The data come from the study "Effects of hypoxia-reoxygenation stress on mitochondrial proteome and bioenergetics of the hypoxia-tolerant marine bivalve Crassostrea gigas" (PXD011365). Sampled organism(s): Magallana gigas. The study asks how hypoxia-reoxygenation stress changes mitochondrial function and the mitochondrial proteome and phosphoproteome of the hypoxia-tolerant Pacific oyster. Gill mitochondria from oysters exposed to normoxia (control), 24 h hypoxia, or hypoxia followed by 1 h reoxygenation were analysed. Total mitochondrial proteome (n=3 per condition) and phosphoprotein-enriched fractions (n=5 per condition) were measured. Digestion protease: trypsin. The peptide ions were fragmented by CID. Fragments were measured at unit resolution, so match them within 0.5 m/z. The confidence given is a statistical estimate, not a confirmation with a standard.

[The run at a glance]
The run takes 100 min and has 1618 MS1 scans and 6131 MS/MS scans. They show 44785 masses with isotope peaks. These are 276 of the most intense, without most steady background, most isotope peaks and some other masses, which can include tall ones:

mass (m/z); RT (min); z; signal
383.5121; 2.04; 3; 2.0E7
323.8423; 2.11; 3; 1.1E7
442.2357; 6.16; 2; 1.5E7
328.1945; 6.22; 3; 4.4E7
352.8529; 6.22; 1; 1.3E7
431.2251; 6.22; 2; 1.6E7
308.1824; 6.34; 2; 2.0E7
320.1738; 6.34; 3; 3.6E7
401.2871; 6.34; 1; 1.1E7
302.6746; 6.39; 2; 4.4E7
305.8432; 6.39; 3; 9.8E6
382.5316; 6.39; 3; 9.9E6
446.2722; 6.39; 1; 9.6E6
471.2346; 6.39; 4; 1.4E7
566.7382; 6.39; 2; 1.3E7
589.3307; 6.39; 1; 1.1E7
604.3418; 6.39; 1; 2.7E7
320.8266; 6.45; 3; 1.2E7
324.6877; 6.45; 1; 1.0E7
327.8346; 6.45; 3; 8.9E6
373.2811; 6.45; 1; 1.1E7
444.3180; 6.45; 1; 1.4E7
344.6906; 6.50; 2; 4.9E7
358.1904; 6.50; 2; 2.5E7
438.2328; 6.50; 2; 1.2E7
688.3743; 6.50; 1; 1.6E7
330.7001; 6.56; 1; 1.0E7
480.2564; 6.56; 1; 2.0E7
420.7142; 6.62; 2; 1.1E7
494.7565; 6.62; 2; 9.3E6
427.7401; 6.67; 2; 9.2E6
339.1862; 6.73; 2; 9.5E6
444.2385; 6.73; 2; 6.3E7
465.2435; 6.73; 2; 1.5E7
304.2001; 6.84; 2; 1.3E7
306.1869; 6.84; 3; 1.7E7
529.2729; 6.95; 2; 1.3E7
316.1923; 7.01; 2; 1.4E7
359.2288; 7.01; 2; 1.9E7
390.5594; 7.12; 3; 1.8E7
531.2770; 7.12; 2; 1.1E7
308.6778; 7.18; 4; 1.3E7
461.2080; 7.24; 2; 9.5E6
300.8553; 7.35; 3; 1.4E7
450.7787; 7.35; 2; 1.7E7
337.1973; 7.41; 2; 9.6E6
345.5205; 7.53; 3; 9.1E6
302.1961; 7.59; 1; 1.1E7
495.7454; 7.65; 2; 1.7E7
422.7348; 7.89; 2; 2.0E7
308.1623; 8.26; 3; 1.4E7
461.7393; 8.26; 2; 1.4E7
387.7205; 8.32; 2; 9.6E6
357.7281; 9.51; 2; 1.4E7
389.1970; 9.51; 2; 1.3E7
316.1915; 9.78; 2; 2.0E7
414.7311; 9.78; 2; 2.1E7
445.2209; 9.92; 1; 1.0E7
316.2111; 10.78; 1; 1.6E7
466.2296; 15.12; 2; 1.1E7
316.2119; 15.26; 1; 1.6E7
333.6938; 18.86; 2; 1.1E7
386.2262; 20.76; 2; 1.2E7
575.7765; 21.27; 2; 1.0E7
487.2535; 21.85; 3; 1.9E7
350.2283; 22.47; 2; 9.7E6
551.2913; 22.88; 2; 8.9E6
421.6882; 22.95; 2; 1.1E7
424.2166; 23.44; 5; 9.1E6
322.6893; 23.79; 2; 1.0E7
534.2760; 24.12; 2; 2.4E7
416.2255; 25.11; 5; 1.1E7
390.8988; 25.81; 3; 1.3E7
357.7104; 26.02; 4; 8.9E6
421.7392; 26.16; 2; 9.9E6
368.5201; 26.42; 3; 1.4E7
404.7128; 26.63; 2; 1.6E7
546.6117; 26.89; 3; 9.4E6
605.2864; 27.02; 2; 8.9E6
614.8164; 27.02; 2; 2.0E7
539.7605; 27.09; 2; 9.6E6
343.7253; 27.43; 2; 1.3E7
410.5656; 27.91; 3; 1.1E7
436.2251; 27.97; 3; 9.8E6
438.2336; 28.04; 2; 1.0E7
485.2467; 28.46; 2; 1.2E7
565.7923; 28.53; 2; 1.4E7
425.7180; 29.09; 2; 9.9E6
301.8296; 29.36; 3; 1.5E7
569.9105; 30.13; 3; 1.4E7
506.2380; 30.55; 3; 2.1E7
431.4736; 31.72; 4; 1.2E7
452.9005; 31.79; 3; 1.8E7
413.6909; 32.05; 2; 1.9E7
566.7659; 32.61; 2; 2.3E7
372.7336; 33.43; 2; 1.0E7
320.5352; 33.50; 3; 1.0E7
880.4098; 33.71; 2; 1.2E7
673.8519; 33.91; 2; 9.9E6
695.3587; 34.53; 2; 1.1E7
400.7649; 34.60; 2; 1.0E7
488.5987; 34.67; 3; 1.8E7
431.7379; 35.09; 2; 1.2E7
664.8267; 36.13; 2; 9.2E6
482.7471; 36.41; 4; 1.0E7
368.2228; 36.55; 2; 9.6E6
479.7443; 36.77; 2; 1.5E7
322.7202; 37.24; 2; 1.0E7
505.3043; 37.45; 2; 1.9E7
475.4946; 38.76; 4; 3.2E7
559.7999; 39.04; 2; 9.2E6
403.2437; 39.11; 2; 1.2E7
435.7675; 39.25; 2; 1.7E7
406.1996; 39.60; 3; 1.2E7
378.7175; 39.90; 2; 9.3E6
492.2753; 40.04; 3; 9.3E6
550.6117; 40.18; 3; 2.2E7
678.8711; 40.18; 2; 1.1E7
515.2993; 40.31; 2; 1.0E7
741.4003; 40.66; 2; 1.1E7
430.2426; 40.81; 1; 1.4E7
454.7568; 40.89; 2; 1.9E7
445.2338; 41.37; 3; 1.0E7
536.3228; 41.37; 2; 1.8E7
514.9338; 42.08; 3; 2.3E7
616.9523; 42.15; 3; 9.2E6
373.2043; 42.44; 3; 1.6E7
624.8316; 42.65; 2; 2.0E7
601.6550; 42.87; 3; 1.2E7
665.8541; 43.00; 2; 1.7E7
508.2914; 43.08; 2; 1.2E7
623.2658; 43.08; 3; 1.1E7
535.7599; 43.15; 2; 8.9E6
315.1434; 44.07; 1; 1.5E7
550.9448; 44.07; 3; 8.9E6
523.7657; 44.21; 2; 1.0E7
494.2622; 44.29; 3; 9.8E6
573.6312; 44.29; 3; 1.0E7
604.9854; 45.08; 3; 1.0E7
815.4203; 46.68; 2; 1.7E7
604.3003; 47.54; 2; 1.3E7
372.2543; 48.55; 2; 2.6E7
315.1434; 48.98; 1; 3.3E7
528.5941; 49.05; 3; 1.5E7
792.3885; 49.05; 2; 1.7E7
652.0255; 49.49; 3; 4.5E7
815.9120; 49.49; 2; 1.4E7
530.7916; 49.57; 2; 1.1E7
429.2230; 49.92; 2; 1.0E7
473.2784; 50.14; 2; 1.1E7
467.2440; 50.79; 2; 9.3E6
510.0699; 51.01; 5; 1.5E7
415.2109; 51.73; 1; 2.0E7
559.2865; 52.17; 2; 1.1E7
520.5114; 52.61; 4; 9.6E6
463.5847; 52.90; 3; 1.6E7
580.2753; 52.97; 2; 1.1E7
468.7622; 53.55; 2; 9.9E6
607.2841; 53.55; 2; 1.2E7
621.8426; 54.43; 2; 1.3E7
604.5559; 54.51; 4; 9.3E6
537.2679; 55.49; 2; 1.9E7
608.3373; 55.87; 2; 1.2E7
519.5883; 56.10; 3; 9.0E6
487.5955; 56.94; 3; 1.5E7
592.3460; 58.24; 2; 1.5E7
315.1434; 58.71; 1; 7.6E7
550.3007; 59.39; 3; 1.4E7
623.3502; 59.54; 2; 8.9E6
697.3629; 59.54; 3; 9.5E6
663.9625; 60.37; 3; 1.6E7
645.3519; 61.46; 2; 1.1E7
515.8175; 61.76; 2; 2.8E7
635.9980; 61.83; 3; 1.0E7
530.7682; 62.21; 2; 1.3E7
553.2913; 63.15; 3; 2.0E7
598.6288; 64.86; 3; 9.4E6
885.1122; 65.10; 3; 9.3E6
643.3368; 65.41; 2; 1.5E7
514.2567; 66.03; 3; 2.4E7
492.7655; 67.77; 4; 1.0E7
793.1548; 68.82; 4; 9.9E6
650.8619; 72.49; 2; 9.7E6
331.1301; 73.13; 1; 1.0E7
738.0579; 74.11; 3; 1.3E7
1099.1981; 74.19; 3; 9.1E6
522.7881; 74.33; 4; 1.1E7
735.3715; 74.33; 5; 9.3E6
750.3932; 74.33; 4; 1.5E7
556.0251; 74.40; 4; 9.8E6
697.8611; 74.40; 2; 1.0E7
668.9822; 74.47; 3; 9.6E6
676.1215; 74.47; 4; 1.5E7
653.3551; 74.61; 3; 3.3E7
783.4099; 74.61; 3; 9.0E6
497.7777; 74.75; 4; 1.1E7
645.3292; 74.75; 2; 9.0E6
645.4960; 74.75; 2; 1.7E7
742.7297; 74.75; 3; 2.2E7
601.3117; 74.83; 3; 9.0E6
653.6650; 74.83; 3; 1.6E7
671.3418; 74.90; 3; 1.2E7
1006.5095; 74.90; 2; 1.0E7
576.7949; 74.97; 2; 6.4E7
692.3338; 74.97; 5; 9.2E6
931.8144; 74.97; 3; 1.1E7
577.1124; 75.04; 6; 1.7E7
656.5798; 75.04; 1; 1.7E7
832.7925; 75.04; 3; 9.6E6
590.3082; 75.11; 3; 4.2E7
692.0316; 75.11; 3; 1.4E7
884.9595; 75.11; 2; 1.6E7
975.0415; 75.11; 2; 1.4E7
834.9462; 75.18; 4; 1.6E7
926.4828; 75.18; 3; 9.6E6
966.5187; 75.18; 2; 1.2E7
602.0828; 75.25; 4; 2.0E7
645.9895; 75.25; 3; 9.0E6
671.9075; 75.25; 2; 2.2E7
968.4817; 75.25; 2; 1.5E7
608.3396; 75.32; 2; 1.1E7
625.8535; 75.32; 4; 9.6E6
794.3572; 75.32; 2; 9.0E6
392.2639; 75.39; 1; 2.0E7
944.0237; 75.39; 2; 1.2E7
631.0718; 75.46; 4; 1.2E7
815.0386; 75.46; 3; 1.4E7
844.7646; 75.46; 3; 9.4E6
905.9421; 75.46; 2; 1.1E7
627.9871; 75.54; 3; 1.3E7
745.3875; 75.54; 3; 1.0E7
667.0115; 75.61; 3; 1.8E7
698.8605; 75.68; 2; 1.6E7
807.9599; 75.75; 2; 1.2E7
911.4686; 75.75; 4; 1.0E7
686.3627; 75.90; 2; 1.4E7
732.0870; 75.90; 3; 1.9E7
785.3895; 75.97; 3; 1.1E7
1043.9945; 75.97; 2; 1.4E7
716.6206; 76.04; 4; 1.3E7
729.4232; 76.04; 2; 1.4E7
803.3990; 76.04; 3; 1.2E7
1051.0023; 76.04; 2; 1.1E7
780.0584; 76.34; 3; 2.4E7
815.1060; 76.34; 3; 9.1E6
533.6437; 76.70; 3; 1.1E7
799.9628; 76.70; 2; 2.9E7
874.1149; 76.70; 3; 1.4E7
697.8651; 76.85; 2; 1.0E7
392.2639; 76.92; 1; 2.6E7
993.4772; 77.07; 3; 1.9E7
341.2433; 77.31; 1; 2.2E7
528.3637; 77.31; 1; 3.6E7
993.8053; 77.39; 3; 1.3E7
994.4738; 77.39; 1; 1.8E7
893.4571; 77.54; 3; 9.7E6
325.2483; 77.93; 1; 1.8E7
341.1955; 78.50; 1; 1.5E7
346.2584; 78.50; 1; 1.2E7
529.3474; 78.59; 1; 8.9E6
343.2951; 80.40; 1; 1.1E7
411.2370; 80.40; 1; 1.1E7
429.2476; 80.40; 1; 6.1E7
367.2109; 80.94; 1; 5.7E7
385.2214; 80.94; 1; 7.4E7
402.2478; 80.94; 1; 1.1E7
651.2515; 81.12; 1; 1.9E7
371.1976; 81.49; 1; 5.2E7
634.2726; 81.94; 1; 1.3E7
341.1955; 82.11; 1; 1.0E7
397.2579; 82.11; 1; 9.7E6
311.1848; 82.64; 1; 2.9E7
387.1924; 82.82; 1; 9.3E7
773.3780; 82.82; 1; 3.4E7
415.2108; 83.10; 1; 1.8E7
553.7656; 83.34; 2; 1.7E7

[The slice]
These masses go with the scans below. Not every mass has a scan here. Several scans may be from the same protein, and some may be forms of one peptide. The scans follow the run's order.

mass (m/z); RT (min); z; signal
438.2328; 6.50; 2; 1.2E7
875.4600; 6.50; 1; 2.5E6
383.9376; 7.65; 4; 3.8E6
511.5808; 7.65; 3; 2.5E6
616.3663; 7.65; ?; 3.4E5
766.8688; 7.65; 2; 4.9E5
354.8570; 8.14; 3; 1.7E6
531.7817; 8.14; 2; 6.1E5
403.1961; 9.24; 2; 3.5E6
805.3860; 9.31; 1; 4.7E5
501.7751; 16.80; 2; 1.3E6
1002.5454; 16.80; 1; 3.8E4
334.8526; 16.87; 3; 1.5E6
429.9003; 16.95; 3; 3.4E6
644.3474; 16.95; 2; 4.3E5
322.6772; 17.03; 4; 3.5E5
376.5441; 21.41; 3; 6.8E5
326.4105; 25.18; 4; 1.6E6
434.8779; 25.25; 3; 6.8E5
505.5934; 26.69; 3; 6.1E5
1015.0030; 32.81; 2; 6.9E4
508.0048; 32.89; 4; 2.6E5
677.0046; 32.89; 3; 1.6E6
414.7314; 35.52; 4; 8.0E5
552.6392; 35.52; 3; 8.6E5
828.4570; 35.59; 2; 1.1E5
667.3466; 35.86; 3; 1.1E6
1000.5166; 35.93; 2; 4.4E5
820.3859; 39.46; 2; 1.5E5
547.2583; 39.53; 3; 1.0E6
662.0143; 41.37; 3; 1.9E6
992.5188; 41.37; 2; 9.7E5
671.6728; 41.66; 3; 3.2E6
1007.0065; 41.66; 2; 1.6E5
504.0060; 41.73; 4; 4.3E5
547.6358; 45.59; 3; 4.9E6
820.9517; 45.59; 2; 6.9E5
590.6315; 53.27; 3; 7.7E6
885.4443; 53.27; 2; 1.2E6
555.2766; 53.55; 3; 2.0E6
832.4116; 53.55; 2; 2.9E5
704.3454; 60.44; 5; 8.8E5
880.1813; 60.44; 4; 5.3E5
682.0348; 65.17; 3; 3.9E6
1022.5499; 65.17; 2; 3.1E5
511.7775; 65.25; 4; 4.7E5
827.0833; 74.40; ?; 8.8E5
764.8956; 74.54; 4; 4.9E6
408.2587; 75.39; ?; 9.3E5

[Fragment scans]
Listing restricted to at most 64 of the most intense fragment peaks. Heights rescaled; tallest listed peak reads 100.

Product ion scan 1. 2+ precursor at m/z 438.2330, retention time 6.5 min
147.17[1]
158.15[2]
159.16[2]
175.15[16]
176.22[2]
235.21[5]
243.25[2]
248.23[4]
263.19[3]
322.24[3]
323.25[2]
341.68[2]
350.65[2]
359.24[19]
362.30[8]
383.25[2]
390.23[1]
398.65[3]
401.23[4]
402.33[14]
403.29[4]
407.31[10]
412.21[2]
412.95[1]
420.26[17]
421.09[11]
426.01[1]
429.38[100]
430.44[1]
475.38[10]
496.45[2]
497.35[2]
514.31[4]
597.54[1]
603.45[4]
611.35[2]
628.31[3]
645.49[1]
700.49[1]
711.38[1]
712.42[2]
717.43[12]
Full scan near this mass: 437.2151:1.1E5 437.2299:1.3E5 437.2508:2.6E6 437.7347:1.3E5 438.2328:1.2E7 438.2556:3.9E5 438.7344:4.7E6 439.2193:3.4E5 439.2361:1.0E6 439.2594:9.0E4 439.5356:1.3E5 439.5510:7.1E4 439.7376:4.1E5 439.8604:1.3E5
Top hit: GTNQLNTK
Assignment confidence: 99%
Protein: Villin-1 (CGI_10025594, K1RGK4, Magallana gigas)
Assignments: 248.23 y2; 359.24 y6++; 362.30 y3; 401.23 b4; 429.38 parent-H2O++; 475.38 y4; 497.35 b5-NH3; 514.31 b5; 603.45 y5; 611.35 b6-NH3; 628.31 b6; 717.43 y6

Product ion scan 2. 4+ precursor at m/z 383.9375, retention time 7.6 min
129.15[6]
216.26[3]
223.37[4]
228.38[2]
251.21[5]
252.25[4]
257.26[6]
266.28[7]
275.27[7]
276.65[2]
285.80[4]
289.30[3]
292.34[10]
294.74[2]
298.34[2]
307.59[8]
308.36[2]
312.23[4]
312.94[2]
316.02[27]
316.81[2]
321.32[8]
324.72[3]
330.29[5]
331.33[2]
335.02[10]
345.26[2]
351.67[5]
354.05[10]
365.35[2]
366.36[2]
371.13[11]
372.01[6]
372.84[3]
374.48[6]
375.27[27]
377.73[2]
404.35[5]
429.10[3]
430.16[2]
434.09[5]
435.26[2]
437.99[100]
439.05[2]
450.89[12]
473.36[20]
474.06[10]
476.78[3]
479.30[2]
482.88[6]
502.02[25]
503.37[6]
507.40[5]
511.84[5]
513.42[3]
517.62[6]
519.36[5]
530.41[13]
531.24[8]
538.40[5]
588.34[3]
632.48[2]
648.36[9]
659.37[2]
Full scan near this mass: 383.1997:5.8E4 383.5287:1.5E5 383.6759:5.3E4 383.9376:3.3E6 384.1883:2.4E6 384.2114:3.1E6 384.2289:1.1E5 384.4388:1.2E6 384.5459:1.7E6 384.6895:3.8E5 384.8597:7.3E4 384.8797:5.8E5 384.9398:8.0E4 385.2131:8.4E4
Top hit: SKEEGGADEVAERR
Assignment confidence: 99%
Protein: Villin-1 (CGI_10025594, K1RGK4, Magallana gigas)
Assignments: 292.34 y7+++; 316.02 y8+++ or y5++; 335.02 y9+++; 345.26 b3; 354.05 y10+++; 437.99 y7++; 473.36 y8++; 474.06 b4; 502.02 y9++ or b10++; 530.41 y10++; 588.34 b6; 659.37 b7

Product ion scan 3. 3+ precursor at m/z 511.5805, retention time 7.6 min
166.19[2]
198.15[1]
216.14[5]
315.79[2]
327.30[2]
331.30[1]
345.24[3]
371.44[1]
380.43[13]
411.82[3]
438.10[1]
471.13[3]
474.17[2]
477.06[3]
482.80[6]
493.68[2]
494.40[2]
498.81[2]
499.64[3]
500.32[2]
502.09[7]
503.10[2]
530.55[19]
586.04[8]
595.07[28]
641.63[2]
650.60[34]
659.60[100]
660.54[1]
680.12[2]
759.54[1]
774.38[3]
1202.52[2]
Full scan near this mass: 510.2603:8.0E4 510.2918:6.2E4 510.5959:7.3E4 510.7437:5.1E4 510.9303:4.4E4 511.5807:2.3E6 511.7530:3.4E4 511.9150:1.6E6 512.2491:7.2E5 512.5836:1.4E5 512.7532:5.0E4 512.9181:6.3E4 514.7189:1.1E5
Same neutral mass as scan 2, at another charge and at about the same time. Shared peaks include that scan's b3, b4 and y10++.
Top hit: SKEEGGADEVAERR
Assignment confidence: 99%
Protein: Villin-1 (CGI_10025594, K1RGK4, Magallana gigas)
Assignments: 216.14 b2; 345.24 b3; 380.43 y6++; 474.17 b4; 482.80 y13+++; 530.55 y10++; 586.04 y11-H2O++; 595.07 y11++; 650.60 y12-H2O++; 659.60 y12++; 774.38 b8; 1202.52 b12

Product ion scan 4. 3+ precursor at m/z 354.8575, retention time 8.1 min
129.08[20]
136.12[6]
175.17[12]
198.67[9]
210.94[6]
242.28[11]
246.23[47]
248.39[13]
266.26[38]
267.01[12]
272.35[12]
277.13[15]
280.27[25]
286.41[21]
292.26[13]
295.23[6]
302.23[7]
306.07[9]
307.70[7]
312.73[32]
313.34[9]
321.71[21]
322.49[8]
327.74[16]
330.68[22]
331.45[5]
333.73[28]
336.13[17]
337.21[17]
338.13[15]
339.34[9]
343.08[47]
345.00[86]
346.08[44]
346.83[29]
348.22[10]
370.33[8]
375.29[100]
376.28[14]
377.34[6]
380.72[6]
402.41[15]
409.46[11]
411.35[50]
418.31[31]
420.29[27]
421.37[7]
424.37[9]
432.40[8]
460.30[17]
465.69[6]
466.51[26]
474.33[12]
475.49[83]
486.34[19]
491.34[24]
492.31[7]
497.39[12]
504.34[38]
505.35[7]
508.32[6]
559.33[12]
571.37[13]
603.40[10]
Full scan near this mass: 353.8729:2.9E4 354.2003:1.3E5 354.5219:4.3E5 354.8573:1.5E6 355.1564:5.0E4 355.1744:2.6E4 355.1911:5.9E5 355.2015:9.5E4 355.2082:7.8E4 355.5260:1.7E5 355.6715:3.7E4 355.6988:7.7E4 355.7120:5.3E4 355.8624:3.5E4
Top hit: LKAM(+15.99)VEEAR
Assignment confidence: 99%
Protein: MICOS complex subunit MIC60 (A0A8W8IMY3, Magallana gigas)
Assignments: 175.17 y1; 242.28 b2; 246.23 y2; 280.27 b5++; 295.23 b3-H2O; 302.23 y5++; 313.34 b3; 345.00 b6++; 375.29 y3; 376.28 y3 iso1; 409.46 b7++; 411.35 y7++; 460.30 b4; 475.49 y8++; 504.34 y4; 505.35 y4 iso1; 559.33 b5; 603.40 y5

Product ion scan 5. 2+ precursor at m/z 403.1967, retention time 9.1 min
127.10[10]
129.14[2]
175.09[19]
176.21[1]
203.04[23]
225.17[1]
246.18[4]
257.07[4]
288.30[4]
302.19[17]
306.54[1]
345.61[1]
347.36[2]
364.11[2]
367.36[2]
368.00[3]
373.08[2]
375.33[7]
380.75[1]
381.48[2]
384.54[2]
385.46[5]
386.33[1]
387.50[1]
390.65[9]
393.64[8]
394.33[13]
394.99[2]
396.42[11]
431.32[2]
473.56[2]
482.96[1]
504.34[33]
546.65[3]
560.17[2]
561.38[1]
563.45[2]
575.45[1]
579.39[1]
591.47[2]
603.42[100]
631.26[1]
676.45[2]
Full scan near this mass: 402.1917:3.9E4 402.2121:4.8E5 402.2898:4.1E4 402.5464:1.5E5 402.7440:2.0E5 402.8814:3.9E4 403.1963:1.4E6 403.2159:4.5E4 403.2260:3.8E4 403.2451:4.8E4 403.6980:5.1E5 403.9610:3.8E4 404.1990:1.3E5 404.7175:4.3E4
Against scan 4, the neutral mass is about 257.17 Da lighter. Recurring here: scan 4's y2, y3, y4 and y5. Shifted by that mass: scan 4's b4 to 203.04 (b2 here), b5 to 302.19 (b3 here).
Top hit: AMVEEAR
Assignment confidence: 99%
Protein: MICOS complex subunit MIC60 (A0A8W8IMY3, Magallana gigas)
Assignments: 175.09 y1 or a2; 203.04 b2; 246.18 y2; 302.19 b3; 368.00 y6++; 375.33 y3; 394.33 parent-H2O++; 504.34 y4; 560.17 b5; 603.42 y5

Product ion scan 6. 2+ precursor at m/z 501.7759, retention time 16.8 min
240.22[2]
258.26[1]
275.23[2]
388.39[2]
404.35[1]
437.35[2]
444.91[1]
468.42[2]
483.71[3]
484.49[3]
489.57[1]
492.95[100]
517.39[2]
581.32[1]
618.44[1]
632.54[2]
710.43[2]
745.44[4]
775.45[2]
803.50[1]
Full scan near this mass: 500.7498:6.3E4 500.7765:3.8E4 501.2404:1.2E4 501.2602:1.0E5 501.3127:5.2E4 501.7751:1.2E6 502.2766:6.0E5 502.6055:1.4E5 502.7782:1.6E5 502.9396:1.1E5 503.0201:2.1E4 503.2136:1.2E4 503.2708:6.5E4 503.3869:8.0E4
Top hit: EKLDIEQK
Assignment confidence: 98%
Protein: MICOS complex subunit MIC60 (A0A8W8IMY3, Magallana gigas)
Assignments: 240.22 b2-H2O; 275.23 y2; 404.35 y3; 437.35 y7++; 492.95 parent-H2O++; 710.43 b6-H2O; 745.44 y6

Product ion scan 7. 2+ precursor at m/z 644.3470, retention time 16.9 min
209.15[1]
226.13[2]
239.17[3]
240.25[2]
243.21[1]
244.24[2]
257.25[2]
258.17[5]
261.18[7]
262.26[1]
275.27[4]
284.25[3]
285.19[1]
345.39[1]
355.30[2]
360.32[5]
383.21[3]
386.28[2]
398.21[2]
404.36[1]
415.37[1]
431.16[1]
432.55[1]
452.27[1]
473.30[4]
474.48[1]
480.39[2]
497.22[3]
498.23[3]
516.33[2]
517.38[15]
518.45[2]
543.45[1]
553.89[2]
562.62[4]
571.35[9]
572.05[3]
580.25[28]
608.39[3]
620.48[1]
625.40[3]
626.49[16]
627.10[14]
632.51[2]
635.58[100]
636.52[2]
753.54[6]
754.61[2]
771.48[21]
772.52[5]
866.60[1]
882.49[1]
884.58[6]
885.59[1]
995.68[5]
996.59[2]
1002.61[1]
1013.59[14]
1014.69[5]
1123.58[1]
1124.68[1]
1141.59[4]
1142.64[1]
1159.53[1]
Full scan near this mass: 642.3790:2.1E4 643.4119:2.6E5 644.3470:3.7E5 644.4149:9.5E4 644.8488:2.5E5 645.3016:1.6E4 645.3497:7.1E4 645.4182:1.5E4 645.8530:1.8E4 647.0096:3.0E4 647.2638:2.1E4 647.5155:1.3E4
Top hit: EREKLDIEQK
Assignment confidence: 99%
Protein: MICOS complex subunit MIC60 (A0A8W8IMY3, Magallana gigas)
Assignments: 257.25 y2-H2O; 275.27 y2; 398.21 b3-NH3; 517.38 y4; 518.45 y4 iso1; 580.25 y9++; 635.58 parent-H2O++; 753.54 b6-H2O; 754.61 b6-H2O iso1; 771.48 b6; 772.52 b6 iso1; 884.58 b7; 885.59 b7 iso1; 995.68 b8-H2O; 1013.59 b8; 1014.69 b8 iso1; 1141.59 b9; 1142.64 b9 iso1

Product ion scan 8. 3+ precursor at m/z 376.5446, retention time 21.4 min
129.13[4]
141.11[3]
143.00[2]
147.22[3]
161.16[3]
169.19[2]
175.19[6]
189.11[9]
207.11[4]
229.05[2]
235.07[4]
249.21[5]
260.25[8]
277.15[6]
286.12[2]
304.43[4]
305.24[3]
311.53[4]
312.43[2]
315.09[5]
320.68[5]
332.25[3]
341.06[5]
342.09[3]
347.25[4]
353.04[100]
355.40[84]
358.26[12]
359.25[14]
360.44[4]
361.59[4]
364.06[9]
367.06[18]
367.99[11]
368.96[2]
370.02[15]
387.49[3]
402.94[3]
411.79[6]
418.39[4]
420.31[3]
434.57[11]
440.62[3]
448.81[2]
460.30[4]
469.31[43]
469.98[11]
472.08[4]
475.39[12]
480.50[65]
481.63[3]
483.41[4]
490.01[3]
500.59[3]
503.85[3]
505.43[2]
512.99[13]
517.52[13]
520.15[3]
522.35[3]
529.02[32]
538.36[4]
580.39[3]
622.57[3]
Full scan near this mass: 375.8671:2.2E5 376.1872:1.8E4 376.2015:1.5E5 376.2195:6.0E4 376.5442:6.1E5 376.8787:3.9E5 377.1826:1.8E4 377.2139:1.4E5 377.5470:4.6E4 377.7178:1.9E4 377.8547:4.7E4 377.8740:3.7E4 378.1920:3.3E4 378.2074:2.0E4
Top hit: APWKQQELK
Assignment confidence: 99%
Protein: Villin-1 (CGI_10025594, K1RGK4, Magallana gigas)
Assignments: 147.22 y1; 169.19 b2; 260.25 y2; 353.04 y8+++; 355.40 b3; 480.50 y7++; 483.41 b4; 517.52 y4; 529.02 y8++

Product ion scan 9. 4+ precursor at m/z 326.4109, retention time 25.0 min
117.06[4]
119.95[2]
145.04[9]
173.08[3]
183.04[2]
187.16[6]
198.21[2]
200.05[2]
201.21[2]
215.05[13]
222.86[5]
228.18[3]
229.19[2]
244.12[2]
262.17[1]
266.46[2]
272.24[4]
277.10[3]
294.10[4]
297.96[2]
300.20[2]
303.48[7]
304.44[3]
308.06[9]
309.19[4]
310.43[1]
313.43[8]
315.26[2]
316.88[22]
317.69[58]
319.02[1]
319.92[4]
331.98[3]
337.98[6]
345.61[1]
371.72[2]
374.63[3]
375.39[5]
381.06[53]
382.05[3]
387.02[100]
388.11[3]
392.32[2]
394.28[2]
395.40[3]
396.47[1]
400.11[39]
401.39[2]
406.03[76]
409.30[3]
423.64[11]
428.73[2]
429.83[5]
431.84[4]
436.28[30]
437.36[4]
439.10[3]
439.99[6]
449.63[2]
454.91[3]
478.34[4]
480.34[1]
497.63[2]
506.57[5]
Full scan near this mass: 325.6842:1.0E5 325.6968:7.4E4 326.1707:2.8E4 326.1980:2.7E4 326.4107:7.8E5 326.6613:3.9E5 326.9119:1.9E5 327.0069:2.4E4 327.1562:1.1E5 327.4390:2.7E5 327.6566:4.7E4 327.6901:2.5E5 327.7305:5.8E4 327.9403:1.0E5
Top hit: SGFNHVEHTFK
Assignment confidence: 95%
Protein: Villin-1 (CGI_10025594, K1RGK4, Magallana gigas)
Assignments: 119.95 imm F; 145.04 b2; 294.10 y2; 381.06 y6++; 387.02 y9+++; 406.03 b4 or y10+++

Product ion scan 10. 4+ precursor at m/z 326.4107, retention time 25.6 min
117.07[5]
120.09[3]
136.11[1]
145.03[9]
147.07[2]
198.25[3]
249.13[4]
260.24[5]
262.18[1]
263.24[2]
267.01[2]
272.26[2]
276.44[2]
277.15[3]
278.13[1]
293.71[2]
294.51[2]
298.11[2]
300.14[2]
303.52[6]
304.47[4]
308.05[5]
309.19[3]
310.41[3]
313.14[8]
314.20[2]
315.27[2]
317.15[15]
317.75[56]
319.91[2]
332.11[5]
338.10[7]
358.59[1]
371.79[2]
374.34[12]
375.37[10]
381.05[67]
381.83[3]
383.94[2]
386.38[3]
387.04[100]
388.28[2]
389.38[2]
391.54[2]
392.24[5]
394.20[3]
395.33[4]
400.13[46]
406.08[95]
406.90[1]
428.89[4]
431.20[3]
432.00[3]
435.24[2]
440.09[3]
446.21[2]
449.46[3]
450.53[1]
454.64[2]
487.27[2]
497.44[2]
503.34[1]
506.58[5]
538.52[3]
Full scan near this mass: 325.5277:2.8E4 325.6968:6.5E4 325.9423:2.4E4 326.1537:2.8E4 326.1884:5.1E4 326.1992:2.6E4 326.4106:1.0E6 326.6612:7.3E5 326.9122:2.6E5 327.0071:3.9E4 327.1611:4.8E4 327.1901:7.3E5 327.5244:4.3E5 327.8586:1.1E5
The same precursor as scan 9. Shared peaks include scan 9's b2, y6++ and y9+++.
Top hit: SGFNHVEHTFK
Assignment confidence: 98%
Protein: Villin-1 (CGI_10025594, K1RGK4, Magallana gigas)
Assignments: 117.07 a2; 120.09 imm F; 145.03 b2; 381.05 y6++; 387.04 y9+++; 395.33 y3; 406.08 b4 or y10+++

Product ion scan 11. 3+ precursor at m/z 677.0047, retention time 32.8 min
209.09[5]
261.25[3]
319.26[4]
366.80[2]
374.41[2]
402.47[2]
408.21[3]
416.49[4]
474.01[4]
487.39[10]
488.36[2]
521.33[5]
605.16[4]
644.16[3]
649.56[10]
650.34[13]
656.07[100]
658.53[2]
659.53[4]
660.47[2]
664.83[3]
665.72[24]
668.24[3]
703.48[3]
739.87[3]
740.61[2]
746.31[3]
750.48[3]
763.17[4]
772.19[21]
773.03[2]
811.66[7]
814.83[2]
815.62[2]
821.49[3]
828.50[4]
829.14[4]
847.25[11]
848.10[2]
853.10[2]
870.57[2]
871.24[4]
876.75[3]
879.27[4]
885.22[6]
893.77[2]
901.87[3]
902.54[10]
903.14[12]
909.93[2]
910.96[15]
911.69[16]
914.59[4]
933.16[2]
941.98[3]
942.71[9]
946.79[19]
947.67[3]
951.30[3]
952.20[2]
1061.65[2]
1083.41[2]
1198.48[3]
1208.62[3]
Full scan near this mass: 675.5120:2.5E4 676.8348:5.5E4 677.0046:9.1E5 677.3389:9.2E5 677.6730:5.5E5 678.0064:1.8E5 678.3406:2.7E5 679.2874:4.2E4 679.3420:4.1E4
Top hit: HAQALQTAM(+15.99)DDKTDILNK
Assignment confidence: 99%
Protein: MICOS complex subunit MIC60 (A0A8W8IMY3, Magallana gigas)
Assignments: 209.09 b2; 319.26 b3-H2O; 408.21 b4; 487.39 y4; 488.36 y4 iso1; 521.33 b5; 649.56 b6; 703.48 y6; 750.48 b7; 772.19 b14++; 811.66 y14++; 821.49 b8; 828.50 b15++; 847.25 y15++; 885.22 b16++; 910.96 y16++; 941.98 b17++; 946.79 y17++ or y8; 1061.65 y9; 1083.41 b10; 1198.48 b11; 1208.62 y10

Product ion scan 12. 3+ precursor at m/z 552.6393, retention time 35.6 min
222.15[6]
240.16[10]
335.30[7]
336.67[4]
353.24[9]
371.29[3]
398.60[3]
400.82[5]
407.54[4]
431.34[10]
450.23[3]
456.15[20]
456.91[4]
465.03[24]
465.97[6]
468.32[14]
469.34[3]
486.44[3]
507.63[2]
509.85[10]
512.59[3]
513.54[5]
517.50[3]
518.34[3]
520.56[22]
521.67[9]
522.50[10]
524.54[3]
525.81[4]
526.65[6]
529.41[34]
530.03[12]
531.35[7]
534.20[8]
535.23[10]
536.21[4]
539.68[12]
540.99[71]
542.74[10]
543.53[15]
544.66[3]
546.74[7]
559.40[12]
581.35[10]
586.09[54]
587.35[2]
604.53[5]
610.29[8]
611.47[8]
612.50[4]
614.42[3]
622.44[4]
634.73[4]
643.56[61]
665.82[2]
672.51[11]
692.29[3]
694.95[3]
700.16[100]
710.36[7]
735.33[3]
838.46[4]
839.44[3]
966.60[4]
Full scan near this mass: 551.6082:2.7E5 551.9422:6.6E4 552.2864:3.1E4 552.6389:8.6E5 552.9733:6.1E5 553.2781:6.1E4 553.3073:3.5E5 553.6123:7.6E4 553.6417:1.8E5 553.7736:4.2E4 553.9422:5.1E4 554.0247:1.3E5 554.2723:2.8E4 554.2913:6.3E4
Top hit: EKLDIEQKLQQQR
Assignment confidence: 99%
Protein: MICOS complex subunit MIC60 (A0A8W8IMY3, Magallana gigas)
Assignments: 240.16 b2-H2O; 353.24 b3-H2O or y8+++; 371.29 b3; 400.82 y6++; 431.34 y3; 465.03 y7++; 468.32 b4-H2O; 486.44 b4; 509.85 y12+++; 520.56 y8-H2O++; 529.41 y8++; 559.40 y4; 581.35 b5-H2O; 586.09 y9++; 643.56 y10++; 672.51 y5; 700.16 y11++

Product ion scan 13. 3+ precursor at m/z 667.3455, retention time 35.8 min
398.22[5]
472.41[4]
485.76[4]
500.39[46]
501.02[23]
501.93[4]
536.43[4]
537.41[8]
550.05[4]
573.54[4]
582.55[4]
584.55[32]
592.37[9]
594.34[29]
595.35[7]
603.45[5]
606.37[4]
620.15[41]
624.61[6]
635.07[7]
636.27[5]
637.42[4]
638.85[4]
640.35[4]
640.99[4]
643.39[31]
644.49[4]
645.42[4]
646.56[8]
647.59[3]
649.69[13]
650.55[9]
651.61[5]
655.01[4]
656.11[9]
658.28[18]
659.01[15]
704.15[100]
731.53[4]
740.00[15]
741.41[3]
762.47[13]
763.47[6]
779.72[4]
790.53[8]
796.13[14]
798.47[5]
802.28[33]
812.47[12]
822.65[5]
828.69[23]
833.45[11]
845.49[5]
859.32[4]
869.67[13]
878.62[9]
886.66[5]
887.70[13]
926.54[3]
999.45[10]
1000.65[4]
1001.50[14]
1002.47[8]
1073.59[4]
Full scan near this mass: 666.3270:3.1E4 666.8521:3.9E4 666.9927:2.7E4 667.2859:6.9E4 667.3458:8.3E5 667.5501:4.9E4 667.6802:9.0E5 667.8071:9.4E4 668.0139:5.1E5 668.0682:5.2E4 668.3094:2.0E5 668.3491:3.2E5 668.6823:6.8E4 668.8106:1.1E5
Top hit: AAPASPVPAAPAPPQPAGM(+15.99)SAK
Assignment confidence: 90%
Protein: MICOS complex subunit MIC60 (A0A8W8IMY3, Magallana gigas)
Assignments: 398.22 b5; 500.39 y10++; 584.55 y12++; 594.34 b7; 595.35 b7 iso1; 620.15 y13++; 646.56 y14-H2O++; 704.15 y15++; 762.47 b9; 763.47 b9 iso1; 802.28 y17++; 833.45 b10; 845.49 y18++; 999.45 y10; 1001.50 b12; 1002.47 b12 iso1

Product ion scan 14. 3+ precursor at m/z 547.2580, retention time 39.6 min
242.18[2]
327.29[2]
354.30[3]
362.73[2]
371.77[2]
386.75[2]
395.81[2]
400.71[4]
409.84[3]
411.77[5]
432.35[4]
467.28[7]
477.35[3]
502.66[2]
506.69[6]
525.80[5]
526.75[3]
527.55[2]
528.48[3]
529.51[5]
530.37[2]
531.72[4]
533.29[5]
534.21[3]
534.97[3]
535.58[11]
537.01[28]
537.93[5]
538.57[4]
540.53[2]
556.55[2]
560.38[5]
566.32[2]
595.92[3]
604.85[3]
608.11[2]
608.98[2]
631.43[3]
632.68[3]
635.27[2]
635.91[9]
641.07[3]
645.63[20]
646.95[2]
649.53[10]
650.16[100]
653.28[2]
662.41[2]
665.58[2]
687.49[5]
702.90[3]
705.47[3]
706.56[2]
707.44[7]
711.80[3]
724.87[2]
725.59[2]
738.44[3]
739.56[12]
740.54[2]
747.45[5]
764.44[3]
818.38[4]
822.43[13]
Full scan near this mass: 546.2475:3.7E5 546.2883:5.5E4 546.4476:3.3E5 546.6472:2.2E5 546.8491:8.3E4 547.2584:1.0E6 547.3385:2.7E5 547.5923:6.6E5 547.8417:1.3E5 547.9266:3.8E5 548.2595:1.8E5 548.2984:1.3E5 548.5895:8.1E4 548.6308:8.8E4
Top hit: KVAEN(+0.98)GSMDFQDVAK
Assignment confidence: 90%
Protein: Villin-1 (CGI_10025594, K1RGK4, Magallana gigas)
Assignments: 409.84 b8++; 411.77 y7++; 432.35 y4; 467.28 b9++; 477.35 y8++; 560.38 y5; 604.85 b11++; 687.49 b7; 707.44 y6; 818.38 b8; 822.43 y7

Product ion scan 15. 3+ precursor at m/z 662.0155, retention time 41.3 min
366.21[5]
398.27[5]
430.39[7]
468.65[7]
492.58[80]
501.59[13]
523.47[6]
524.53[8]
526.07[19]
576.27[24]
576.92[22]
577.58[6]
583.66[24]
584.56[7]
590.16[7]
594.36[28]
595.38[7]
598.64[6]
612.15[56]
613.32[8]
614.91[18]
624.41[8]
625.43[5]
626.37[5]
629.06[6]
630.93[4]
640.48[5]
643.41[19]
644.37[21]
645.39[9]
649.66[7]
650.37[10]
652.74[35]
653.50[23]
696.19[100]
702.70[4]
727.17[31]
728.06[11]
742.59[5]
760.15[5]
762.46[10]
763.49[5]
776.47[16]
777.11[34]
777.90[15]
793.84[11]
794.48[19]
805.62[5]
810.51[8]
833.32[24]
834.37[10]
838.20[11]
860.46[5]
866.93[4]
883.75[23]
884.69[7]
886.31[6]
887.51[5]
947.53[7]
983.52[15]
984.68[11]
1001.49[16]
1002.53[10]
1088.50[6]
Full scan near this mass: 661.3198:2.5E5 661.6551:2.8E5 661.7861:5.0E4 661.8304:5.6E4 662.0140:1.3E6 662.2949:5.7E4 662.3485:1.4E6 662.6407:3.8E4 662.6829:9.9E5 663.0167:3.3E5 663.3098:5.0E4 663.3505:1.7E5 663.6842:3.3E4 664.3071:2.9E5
Compared with scan 13, the neutral mass is about 15.99 Da lighter. Recurring here: scan 13's b5, b7, b9, b10 and b12. Shifted by that mass, divided by the ion's charge: scan 13's y10 to 983.52, y13++ to 612.15, y15++ to 696.19, y17++ to 793.84.
Top hit: AAPASPVPAAPAPPQPAGMSAK
Assignment confidence: 90%
Protein: MICOS complex subunit MIC60 (A0A8W8IMY3, Magallana gigas)
Assignments: 398.27 b5; 492.58 b12-H2O++ or y10++; 501.59 b12++; 576.27 y12++ or b7-H2O; 594.36 b7; 595.38 b7 iso1; 612.15 y13++; 643.41 y7-H2O; 644.37 y7-NH3; 645.39 y7-NH3 iso1; 696.19 y15++; 762.46 b9; 763.49 b9 iso1; 793.84 y17++; 833.32 b10; 834.37 b10 iso1; 886.31 y9; 983.52 y10; 984.68 y10 iso1; 1001.49 b12; 1002.53 b12 iso1

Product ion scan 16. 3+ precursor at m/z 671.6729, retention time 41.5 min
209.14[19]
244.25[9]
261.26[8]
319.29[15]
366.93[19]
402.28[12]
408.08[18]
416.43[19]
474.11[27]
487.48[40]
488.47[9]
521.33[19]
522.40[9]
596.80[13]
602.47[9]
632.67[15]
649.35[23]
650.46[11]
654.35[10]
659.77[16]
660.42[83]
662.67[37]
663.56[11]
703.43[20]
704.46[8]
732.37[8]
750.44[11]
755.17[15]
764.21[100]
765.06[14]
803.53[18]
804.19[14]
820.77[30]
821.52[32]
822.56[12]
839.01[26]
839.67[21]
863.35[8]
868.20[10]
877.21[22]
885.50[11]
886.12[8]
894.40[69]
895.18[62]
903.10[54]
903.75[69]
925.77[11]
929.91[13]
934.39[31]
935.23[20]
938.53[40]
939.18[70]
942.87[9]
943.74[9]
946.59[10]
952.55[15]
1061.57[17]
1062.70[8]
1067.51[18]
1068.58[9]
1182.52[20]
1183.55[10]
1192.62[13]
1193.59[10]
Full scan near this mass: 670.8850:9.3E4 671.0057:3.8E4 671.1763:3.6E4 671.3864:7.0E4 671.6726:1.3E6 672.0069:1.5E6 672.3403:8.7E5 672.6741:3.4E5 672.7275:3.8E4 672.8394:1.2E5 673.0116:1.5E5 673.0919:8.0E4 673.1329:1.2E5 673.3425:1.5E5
Relative to scan 11, this peptide measures about 16.00 Da lighter. The peaks in common include scan 11's b2, b5, b6, b7, b8, y4, y6 and y9. Shifted by that mass, divided by the ion's charge: that scan's b10 to 1067.51, b11 to 1182.52, b14++ to 764.21, b15++ to 820.77, b16++ to 877.21.
Top hit: HAQALQTAMDDKTDILNK
Assignment confidence: 99%
Protein: MICOS complex subunit MIC60 (A0A8W8IMY3, Magallana gigas)
Assignments: 209.14 b2; 244.25 y4++ or y2-NH3; 261.26 y2 or b5++; 487.48 y4; 488.47 y4 iso1; 521.33 b5; 522.40 b5 iso1; 596.80 y10++; 602.47 y5; 632.67 y11++; 649.35 b6; 650.46 b6 iso1; 703.43 y6; 704.46 y6 iso1; 732.37 b7-H2O; 750.44 b7; 764.21 b14++; 803.53 y14++ or b8-H2O; 820.77 b15++; 821.52 b8; 822.56 b8 iso1; 839.01 y15++; 868.20 b16-H2O++; 877.21 b16++; 903.10 y16++; 934.39 b17++; 938.53 y17++; 946.59 y8; 952.55 b9; 1061.57 y9; 1062.70 y9 iso1; 1067.51 b10; 1068.58 b10 iso1; 1182.52 b11; 1183.55 b11 iso1; 1192.62 y10; 1193.59 y10 iso1

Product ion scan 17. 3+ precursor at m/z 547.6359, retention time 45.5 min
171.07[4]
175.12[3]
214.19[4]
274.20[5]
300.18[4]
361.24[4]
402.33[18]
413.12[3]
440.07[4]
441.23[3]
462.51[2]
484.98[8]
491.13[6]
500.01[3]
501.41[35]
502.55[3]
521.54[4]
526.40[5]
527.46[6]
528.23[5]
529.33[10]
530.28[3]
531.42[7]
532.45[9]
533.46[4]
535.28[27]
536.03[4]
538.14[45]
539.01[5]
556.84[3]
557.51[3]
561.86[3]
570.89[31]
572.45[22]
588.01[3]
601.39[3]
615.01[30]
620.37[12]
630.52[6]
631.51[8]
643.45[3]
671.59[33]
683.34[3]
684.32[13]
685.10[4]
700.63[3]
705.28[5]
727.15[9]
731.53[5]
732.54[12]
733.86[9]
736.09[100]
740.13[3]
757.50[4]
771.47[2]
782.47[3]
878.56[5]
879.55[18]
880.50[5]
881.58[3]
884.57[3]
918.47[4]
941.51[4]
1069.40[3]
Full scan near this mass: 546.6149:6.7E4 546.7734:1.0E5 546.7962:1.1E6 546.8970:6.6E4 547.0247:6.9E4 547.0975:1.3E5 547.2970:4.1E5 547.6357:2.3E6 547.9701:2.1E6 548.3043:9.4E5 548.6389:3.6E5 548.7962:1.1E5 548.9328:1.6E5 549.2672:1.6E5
Top hit: AVELDDKLGGAAVQVR
Assignment confidence: 99%
Protein: Villin-1 (CGI_10025594, K1RGK4, Magallana gigas)
Assignments: 171.07 b2; 175.12 y1; 274.20 y2; 300.18 b3; 402.33 y3; 501.41 y4; 502.55 y4 iso1; 535.28 b11++; 557.51 y11++; 570.89 b12++; 572.45 y5; 615.01 y12++; 620.37 b13++; 671.59 y13++; 684.32 b14++; 700.63 y7; 727.15 y14-H2O++; 733.86 b15++; 736.09 y14++; 757.50 y8; 771.47 b7; 884.57 b8; 941.51 b9

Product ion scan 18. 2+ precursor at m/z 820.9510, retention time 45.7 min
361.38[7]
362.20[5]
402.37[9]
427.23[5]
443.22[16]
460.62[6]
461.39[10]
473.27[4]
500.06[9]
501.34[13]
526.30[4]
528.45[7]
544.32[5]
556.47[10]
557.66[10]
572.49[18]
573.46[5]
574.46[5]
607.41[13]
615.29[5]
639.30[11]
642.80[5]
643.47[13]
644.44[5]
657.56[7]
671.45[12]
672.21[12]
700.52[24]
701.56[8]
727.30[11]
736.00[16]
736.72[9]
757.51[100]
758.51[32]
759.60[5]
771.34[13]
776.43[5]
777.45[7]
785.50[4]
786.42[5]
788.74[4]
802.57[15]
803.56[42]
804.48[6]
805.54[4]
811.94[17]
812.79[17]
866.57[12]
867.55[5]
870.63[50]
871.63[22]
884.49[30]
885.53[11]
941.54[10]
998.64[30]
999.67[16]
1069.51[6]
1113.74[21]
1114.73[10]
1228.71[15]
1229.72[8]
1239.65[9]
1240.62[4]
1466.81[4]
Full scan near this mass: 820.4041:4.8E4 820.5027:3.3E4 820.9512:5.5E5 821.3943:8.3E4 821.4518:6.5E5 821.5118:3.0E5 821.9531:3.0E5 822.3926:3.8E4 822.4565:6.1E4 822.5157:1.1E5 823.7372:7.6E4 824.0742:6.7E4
Same neutral mass as scan 17, in a different charge state and at about the same time. Recurring here: that scan's b9, y3, y4, y5, y7, y8, y13++ and y14++.
Top hit: AVELDDKLGGAAVQVR
Assignment confidence: 99%
Protein: Villin-1 (CGI_10025594, K1RGK4, Magallana gigas)
Assignments: 402.37 y3; 500.06 y10++ or b10++; 501.34 y4; 528.45 b5; 572.49 y5; 573.46 y5 iso1; 615.29 a6; 643.47 y6 or b6; 671.45 y13++; 700.52 y7; 701.56 y7 iso1; 736.00 y14++; 757.51 y8; 758.51 y8 iso1; 771.34 b7; 785.50 y15++; 811.94 parent-H2O++; 866.57 b8-H2O; 870.63 y9; 871.63 y9 iso1; 884.49 b8; 885.53 b8 iso1; 941.54 b9; 998.64 y10; 999.67 y10 iso1; 1069.51 b11; 1113.74 y11; 1114.73 y11 iso1; 1228.71 y12; 1229.72 y12 iso1; 1239.65 b13; 1240.62 b13 iso1; 1466.81 b15

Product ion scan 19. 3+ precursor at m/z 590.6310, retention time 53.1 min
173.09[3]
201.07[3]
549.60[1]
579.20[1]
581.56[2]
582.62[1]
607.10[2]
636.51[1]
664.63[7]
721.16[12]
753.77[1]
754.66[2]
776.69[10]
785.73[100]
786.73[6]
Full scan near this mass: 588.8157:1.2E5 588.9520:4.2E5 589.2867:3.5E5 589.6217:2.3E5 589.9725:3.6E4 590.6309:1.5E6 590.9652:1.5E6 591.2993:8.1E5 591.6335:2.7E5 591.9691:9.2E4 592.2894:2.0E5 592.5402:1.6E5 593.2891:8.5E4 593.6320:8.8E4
Top hit: TVELDDYLGGAPVQHR
Assignment confidence: 90%
Protein: Villin-1 (CGI_10025594, K1RGK4, Magallana gigas)
Assignments: 173.09 a2; 201.07 b2; 664.63 y12++; 721.16 y13++ or b14-H2O++; 776.69 y14-H2O++; 785.73 y14++

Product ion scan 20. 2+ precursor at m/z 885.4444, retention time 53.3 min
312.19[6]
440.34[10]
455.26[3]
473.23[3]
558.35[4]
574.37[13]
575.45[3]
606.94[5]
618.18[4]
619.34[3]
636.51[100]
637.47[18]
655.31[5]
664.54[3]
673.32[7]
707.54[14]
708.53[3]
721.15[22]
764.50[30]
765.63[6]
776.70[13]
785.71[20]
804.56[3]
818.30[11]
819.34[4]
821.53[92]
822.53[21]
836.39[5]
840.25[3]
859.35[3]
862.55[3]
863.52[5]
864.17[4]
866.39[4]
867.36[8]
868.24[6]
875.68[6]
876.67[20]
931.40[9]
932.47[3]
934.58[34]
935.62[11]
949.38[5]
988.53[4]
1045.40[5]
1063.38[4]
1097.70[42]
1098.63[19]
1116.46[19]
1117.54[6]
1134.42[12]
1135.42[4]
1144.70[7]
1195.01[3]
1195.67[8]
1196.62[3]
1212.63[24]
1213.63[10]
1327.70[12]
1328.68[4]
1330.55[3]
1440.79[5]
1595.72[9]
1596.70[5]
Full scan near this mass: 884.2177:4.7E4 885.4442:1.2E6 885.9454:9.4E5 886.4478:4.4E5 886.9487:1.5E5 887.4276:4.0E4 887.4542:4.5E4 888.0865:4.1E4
Top hit: TVELDDYLGGAPVQHR
Assignment confidence: 99%
Protein: Villin-1 (CGI_10025594, K1RGK4, Magallana gigas)
Assignments: 440.34 y3; 558.35 b5; 606.94 y11++; 636.51 y5; 637.47 y5 iso1; 664.54 y12++; 673.32 b6; 707.54 y6; 708.53 y6 iso1; 721.15 y13++; 764.50 y7; 765.63 y7 iso1; 776.70 y14-H2O++; 785.71 y14++; 804.56 y8-NH3; 818.30 b7-H2O; 819.34 b7-H2O iso1; 821.53 y8; 822.53 y8 iso1; 836.39 b7; 876.67 parent-H2O++; 931.40 b8-H2O; 932.47 b8-H2O iso1; 934.58 y9; 935.62 y9 iso1; 988.53 b9-H2O; 1097.70 y10; 1098.63 y10 iso1; 1116.46 b11-H2O; 1117.54 b11-H2O iso1; 1195.67 y11-NH3; 1196.62 y11-NH3 iso1; 1212.63 y11; 1327.70 y12; 1328.68 y12 iso1; 1595.72 b15; 1596.70 b15 iso1

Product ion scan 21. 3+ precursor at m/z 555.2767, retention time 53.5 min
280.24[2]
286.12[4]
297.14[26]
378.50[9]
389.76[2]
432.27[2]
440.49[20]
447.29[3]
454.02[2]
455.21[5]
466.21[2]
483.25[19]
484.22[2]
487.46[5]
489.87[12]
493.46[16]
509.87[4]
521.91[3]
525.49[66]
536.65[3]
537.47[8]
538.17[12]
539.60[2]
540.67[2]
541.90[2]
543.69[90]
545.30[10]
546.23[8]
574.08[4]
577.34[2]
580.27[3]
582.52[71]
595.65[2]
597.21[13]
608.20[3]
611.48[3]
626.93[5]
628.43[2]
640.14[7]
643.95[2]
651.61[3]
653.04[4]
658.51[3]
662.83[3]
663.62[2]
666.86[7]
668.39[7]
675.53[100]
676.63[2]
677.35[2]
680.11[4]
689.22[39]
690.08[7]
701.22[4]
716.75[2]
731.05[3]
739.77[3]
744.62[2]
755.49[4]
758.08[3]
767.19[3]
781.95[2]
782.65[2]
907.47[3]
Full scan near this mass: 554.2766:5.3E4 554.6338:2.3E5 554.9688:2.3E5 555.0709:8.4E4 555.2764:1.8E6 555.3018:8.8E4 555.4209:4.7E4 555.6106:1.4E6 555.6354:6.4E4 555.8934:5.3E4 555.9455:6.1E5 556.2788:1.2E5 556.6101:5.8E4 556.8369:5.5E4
Top hit: EGQWNAVTEAFQKR
Assignment confidence: 99%
Protein: MICOS complex subunit MIC60 (A0A8W8IMY3, Magallana gigas)
Assignments: 297.14 b3-H2O; 440.49 y7++; 483.25 b4-H2O; 489.87 y8++; 493.46 y12+++; 525.49 y9++; 543.69 b10++; 582.52 y10++; 597.21 b5-H2O; 675.53 y11++

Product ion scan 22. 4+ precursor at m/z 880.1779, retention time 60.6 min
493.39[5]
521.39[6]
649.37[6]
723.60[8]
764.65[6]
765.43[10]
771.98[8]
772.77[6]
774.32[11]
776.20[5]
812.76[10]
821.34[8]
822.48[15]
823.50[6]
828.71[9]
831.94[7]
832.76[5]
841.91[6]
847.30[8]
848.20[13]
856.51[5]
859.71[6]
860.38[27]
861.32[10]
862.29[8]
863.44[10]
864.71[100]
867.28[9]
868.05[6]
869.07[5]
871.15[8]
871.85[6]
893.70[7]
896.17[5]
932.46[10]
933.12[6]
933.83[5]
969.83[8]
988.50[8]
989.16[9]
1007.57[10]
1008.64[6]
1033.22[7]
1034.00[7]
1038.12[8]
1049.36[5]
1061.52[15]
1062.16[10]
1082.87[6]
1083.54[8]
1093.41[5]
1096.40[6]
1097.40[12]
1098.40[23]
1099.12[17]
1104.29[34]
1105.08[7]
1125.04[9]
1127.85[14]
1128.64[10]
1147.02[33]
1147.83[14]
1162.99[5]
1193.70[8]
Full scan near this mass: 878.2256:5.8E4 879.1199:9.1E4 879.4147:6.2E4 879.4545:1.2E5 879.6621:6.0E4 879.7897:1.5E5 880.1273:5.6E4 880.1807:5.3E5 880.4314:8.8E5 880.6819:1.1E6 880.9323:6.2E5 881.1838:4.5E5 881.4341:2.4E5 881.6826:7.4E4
Relative to scan 11, this peptide measures about 1488.69 Da heavier. Shared peaks include that scan's b5, b6, b8, b10 and b15++.
Top hit: HAQALQTAM(+15.99)DDKTDILNKEGQWNAVTEAFQK
Assignment confidence: 99%
Protein: MICOS complex subunit MIC60 (A0A8W8IMY3, Magallana gigas)
Assignments: 521.39 b5; 649.37 b6; 723.60 y6; 774.32 y20+++; 812.76 y21+++; 821.34 b8; 822.48 y7; 823.50 y7 iso1; 828.71 b15++; 932.46 y16++ or b25+++; 988.50 y17++; 1007.57 y9; 1008.64 y9 iso1; 1061.52 b19-H2O++ or y28+++; 1083.54 b10; 1099.12 b20++; 1104.29 y29+++; 1127.85 y30+++; 1193.70 y10

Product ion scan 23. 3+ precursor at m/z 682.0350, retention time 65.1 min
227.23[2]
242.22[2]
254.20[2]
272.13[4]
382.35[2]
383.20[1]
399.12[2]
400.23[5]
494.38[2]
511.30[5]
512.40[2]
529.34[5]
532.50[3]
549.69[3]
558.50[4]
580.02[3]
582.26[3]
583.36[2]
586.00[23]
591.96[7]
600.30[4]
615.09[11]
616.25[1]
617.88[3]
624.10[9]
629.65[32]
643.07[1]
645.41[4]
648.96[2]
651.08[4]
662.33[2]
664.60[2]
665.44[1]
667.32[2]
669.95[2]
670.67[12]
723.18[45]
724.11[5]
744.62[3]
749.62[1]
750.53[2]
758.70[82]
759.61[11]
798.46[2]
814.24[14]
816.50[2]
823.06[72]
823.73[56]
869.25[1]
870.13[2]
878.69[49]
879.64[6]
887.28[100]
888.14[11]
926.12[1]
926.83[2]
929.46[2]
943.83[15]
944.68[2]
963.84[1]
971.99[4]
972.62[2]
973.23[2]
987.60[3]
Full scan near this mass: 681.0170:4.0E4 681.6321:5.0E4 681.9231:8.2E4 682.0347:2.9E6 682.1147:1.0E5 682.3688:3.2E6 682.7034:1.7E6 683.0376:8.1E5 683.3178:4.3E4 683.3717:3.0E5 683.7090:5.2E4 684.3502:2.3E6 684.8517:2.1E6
Top hit: TGLQEASEIQNEVISAVKK
Assignment confidence: 99%
Protein: MICOS complex subunit MIC60 (A0A8W8IMY3, Magallana gigas)
Assignments: 254.20 b3-H2O; 272.13 b3; 400.23 b4; 494.38 y9++; 511.30 b5-H2O; 532.50 y5; 558.50 y10++; 582.26 b6-H2O; 600.30 b6; 615.09 y11++; 629.65 y17+++; 645.41 y6; 670.67 y12-H2O++; 723.18 y13++; 744.62 y7; 758.70 y14++; 814.24 y15-H2O++ or y15-NH3++; 816.50 b8; 823.06 y15++; 887.28 y16++; 943.83 y17++; 971.99 y18++; 987.60 y9

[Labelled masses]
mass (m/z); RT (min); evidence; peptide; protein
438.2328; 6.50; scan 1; GTNQLNTK; Villin-1 (K1RGK4)
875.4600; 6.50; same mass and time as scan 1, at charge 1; GTNQLNTK; Villin-1 (K1RGK4)
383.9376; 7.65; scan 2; SKEEGGADEVAERR; Villin-1 (K1RGK4)
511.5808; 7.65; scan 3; SKEEGGADEVAERR; Villin-1 (K1RGK4)
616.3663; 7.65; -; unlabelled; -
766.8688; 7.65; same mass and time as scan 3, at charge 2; SKEEGGADEVAERR; Villin-1 (K1RGK4)
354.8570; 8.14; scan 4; LKAM(+15.99)VEEAR; MICOS complex subunit MIC60 (A0A8W8IMY3)
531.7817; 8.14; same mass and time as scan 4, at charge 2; LKAM(+15.99)VEEAR; MICOS complex subunit MIC60 (A0A8W8IMY3)
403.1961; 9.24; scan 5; AMVEEAR; MICOS complex subunit MIC60 (A0A8W8IMY3)
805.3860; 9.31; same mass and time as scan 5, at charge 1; AMVEEAR; MICOS complex subunit MIC60 (A0A8W8IMY3)
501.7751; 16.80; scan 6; EKLDIEQK; MICOS complex subunit MIC60 (A0A8W8IMY3)
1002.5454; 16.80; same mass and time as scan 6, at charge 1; EKLDIEQK; MICOS complex subunit MIC60 (A0A8W8IMY3)
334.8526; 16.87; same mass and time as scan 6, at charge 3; EKLDIEQK; MICOS complex subunit MIC60 (A0A8W8IMY3)
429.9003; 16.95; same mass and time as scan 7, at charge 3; EREKLDIEQK; MICOS complex subunit MIC60 (A0A8W8IMY3)
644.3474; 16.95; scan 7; EREKLDIEQK; MICOS complex subunit MIC60 (A0A8W8IMY3)
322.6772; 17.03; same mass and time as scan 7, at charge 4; EREKLDIEQK; MICOS complex subunit MIC60 (A0A8W8IMY3)
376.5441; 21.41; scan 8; APWKQQELK; Villin-1 (K1RGK4)
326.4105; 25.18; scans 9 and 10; SGFNHVEHTFK; Villin-1 (K1RGK4)
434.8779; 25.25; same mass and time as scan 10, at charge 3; SGFNHVEHTFK; Villin-1 (K1RGK4)
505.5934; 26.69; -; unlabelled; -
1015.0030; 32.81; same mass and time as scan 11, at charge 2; HAQALQTAM(+15.99)DDKTDILNK; MICOS complex subunit MIC60 (A0A8W8IMY3)
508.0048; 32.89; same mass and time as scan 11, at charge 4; HAQALQTAM(+15.99)DDKTDILNK; MICOS complex subunit MIC60 (A0A8W8IMY3)
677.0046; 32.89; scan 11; HAQALQTAM(+15.99)DDKTDILNK; MICOS complex subunit MIC60 (A0A8W8IMY3)
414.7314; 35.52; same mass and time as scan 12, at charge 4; EKLDIEQKLQQQR; MICOS complex subunit MIC60 (A0A8W8IMY3)
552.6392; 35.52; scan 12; EKLDIEQKLQQQR; MICOS complex subunit MIC60 (A0A8W8IMY3)
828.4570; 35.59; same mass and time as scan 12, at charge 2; EKLDIEQKLQQQR; MICOS complex subunit MIC60 (A0A8W8IMY3)
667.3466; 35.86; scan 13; AAPASPVPAAPAPPQPAGM(+15.99)SAK; MICOS complex subunit MIC60 (A0A8W8IMY3)
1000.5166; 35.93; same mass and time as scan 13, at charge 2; AAPASPVPAAPAPPQPAGM(+15.99)SAK; MICOS complex subunit MIC60 (A0A8W8IMY3)
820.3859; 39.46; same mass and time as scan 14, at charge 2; KVAEN(+0.98)GSMDFQDVAK; Villin-1 (K1RGK4)
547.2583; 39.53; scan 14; KVAEN(+0.98)GSMDFQDVAK; Villin-1 (K1RGK4)
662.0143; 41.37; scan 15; AAPASPVPAAPAPPQPAGMSAK; MICOS complex subunit MIC60 (A0A8W8IMY3)
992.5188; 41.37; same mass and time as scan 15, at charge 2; AAPASPVPAAPAPPQPAGMSAK; MICOS complex subunit MIC60 (A0A8W8IMY3)
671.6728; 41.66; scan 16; HAQALQTAMDDKTDILNK; MICOS complex subunit MIC60 (A0A8W8IMY3)
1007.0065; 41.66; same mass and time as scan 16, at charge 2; HAQALQTAMDDKTDILNK; MICOS complex subunit MIC60 (A0A8W8IMY3)
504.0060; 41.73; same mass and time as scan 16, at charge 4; HAQALQTAMDDKTDILNK; MICOS complex subunit MIC60 (A0A8W8IMY3)
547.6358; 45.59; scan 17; AVELDDKLGGAAVQVR; Villin-1 (K1RGK4)
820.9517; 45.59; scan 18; AVELDDKLGGAAVQVR; Villin-1 (K1RGK4)
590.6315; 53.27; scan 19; TVELDDYLGGAPVQHR; Villin-1 (K1RGK4)
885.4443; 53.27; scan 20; TVELDDYLGGAPVQHR; Villin-1 (K1RGK4)
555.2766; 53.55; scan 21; EGQWNAVTEAFQKR; MICOS complex subunit MIC60 (A0A8W8IMY3)
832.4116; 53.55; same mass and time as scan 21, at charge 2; EGQWNAVTEAFQKR; MICOS complex subunit MIC60 (A0A8W8IMY3)
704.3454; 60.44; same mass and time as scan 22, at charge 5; HAQALQTAM(+15.99)DDKTDILNKEGQWNAVTEAFQK; MICOS complex subunit MIC60 (A0A8W8IMY3)
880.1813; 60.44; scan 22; HAQALQTAM(+15.99)DDKTDILNKEGQWNAVTEAFQK; MICOS complex subunit MIC60 (A0A8W8IMY3)
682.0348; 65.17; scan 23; TGLQEASEIQNEVISAVKK; MICOS complex subunit MIC60 (A0A8W8IMY3)
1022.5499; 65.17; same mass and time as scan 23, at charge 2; TGLQEASEIQNEVISAVKK; MICOS complex subunit MIC60 (A0A8W8IMY3)
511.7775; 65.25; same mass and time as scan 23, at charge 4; TGLQEASEIQNEVISAVKK; MICOS complex subunit MIC60 (A0A8W8IMY3)
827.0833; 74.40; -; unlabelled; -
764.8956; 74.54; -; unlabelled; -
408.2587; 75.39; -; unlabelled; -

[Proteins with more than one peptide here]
- Scans 1, 2, 3, 8, 9, 10, 14, 17, 18, 19 and 20: 7 peptides of Villin-1 (CGI_10025594, K1RGK4, Magallana gigas). These scans cover residues 80-95, 124-134, 237-250, 462-477, 524-531, 745-759 and 805-813 of its 819 residues.
- Scans 4, 5, 6, 7, 11, 12, 13, 15, 16, 21, 22 and 23: 10 peptides of MICOS complex subunit MIC60 (A0A8W8IMY3, Magallana gigas). These scans cover residues 124-160, 183-233 and 254-262 of its 691 residues.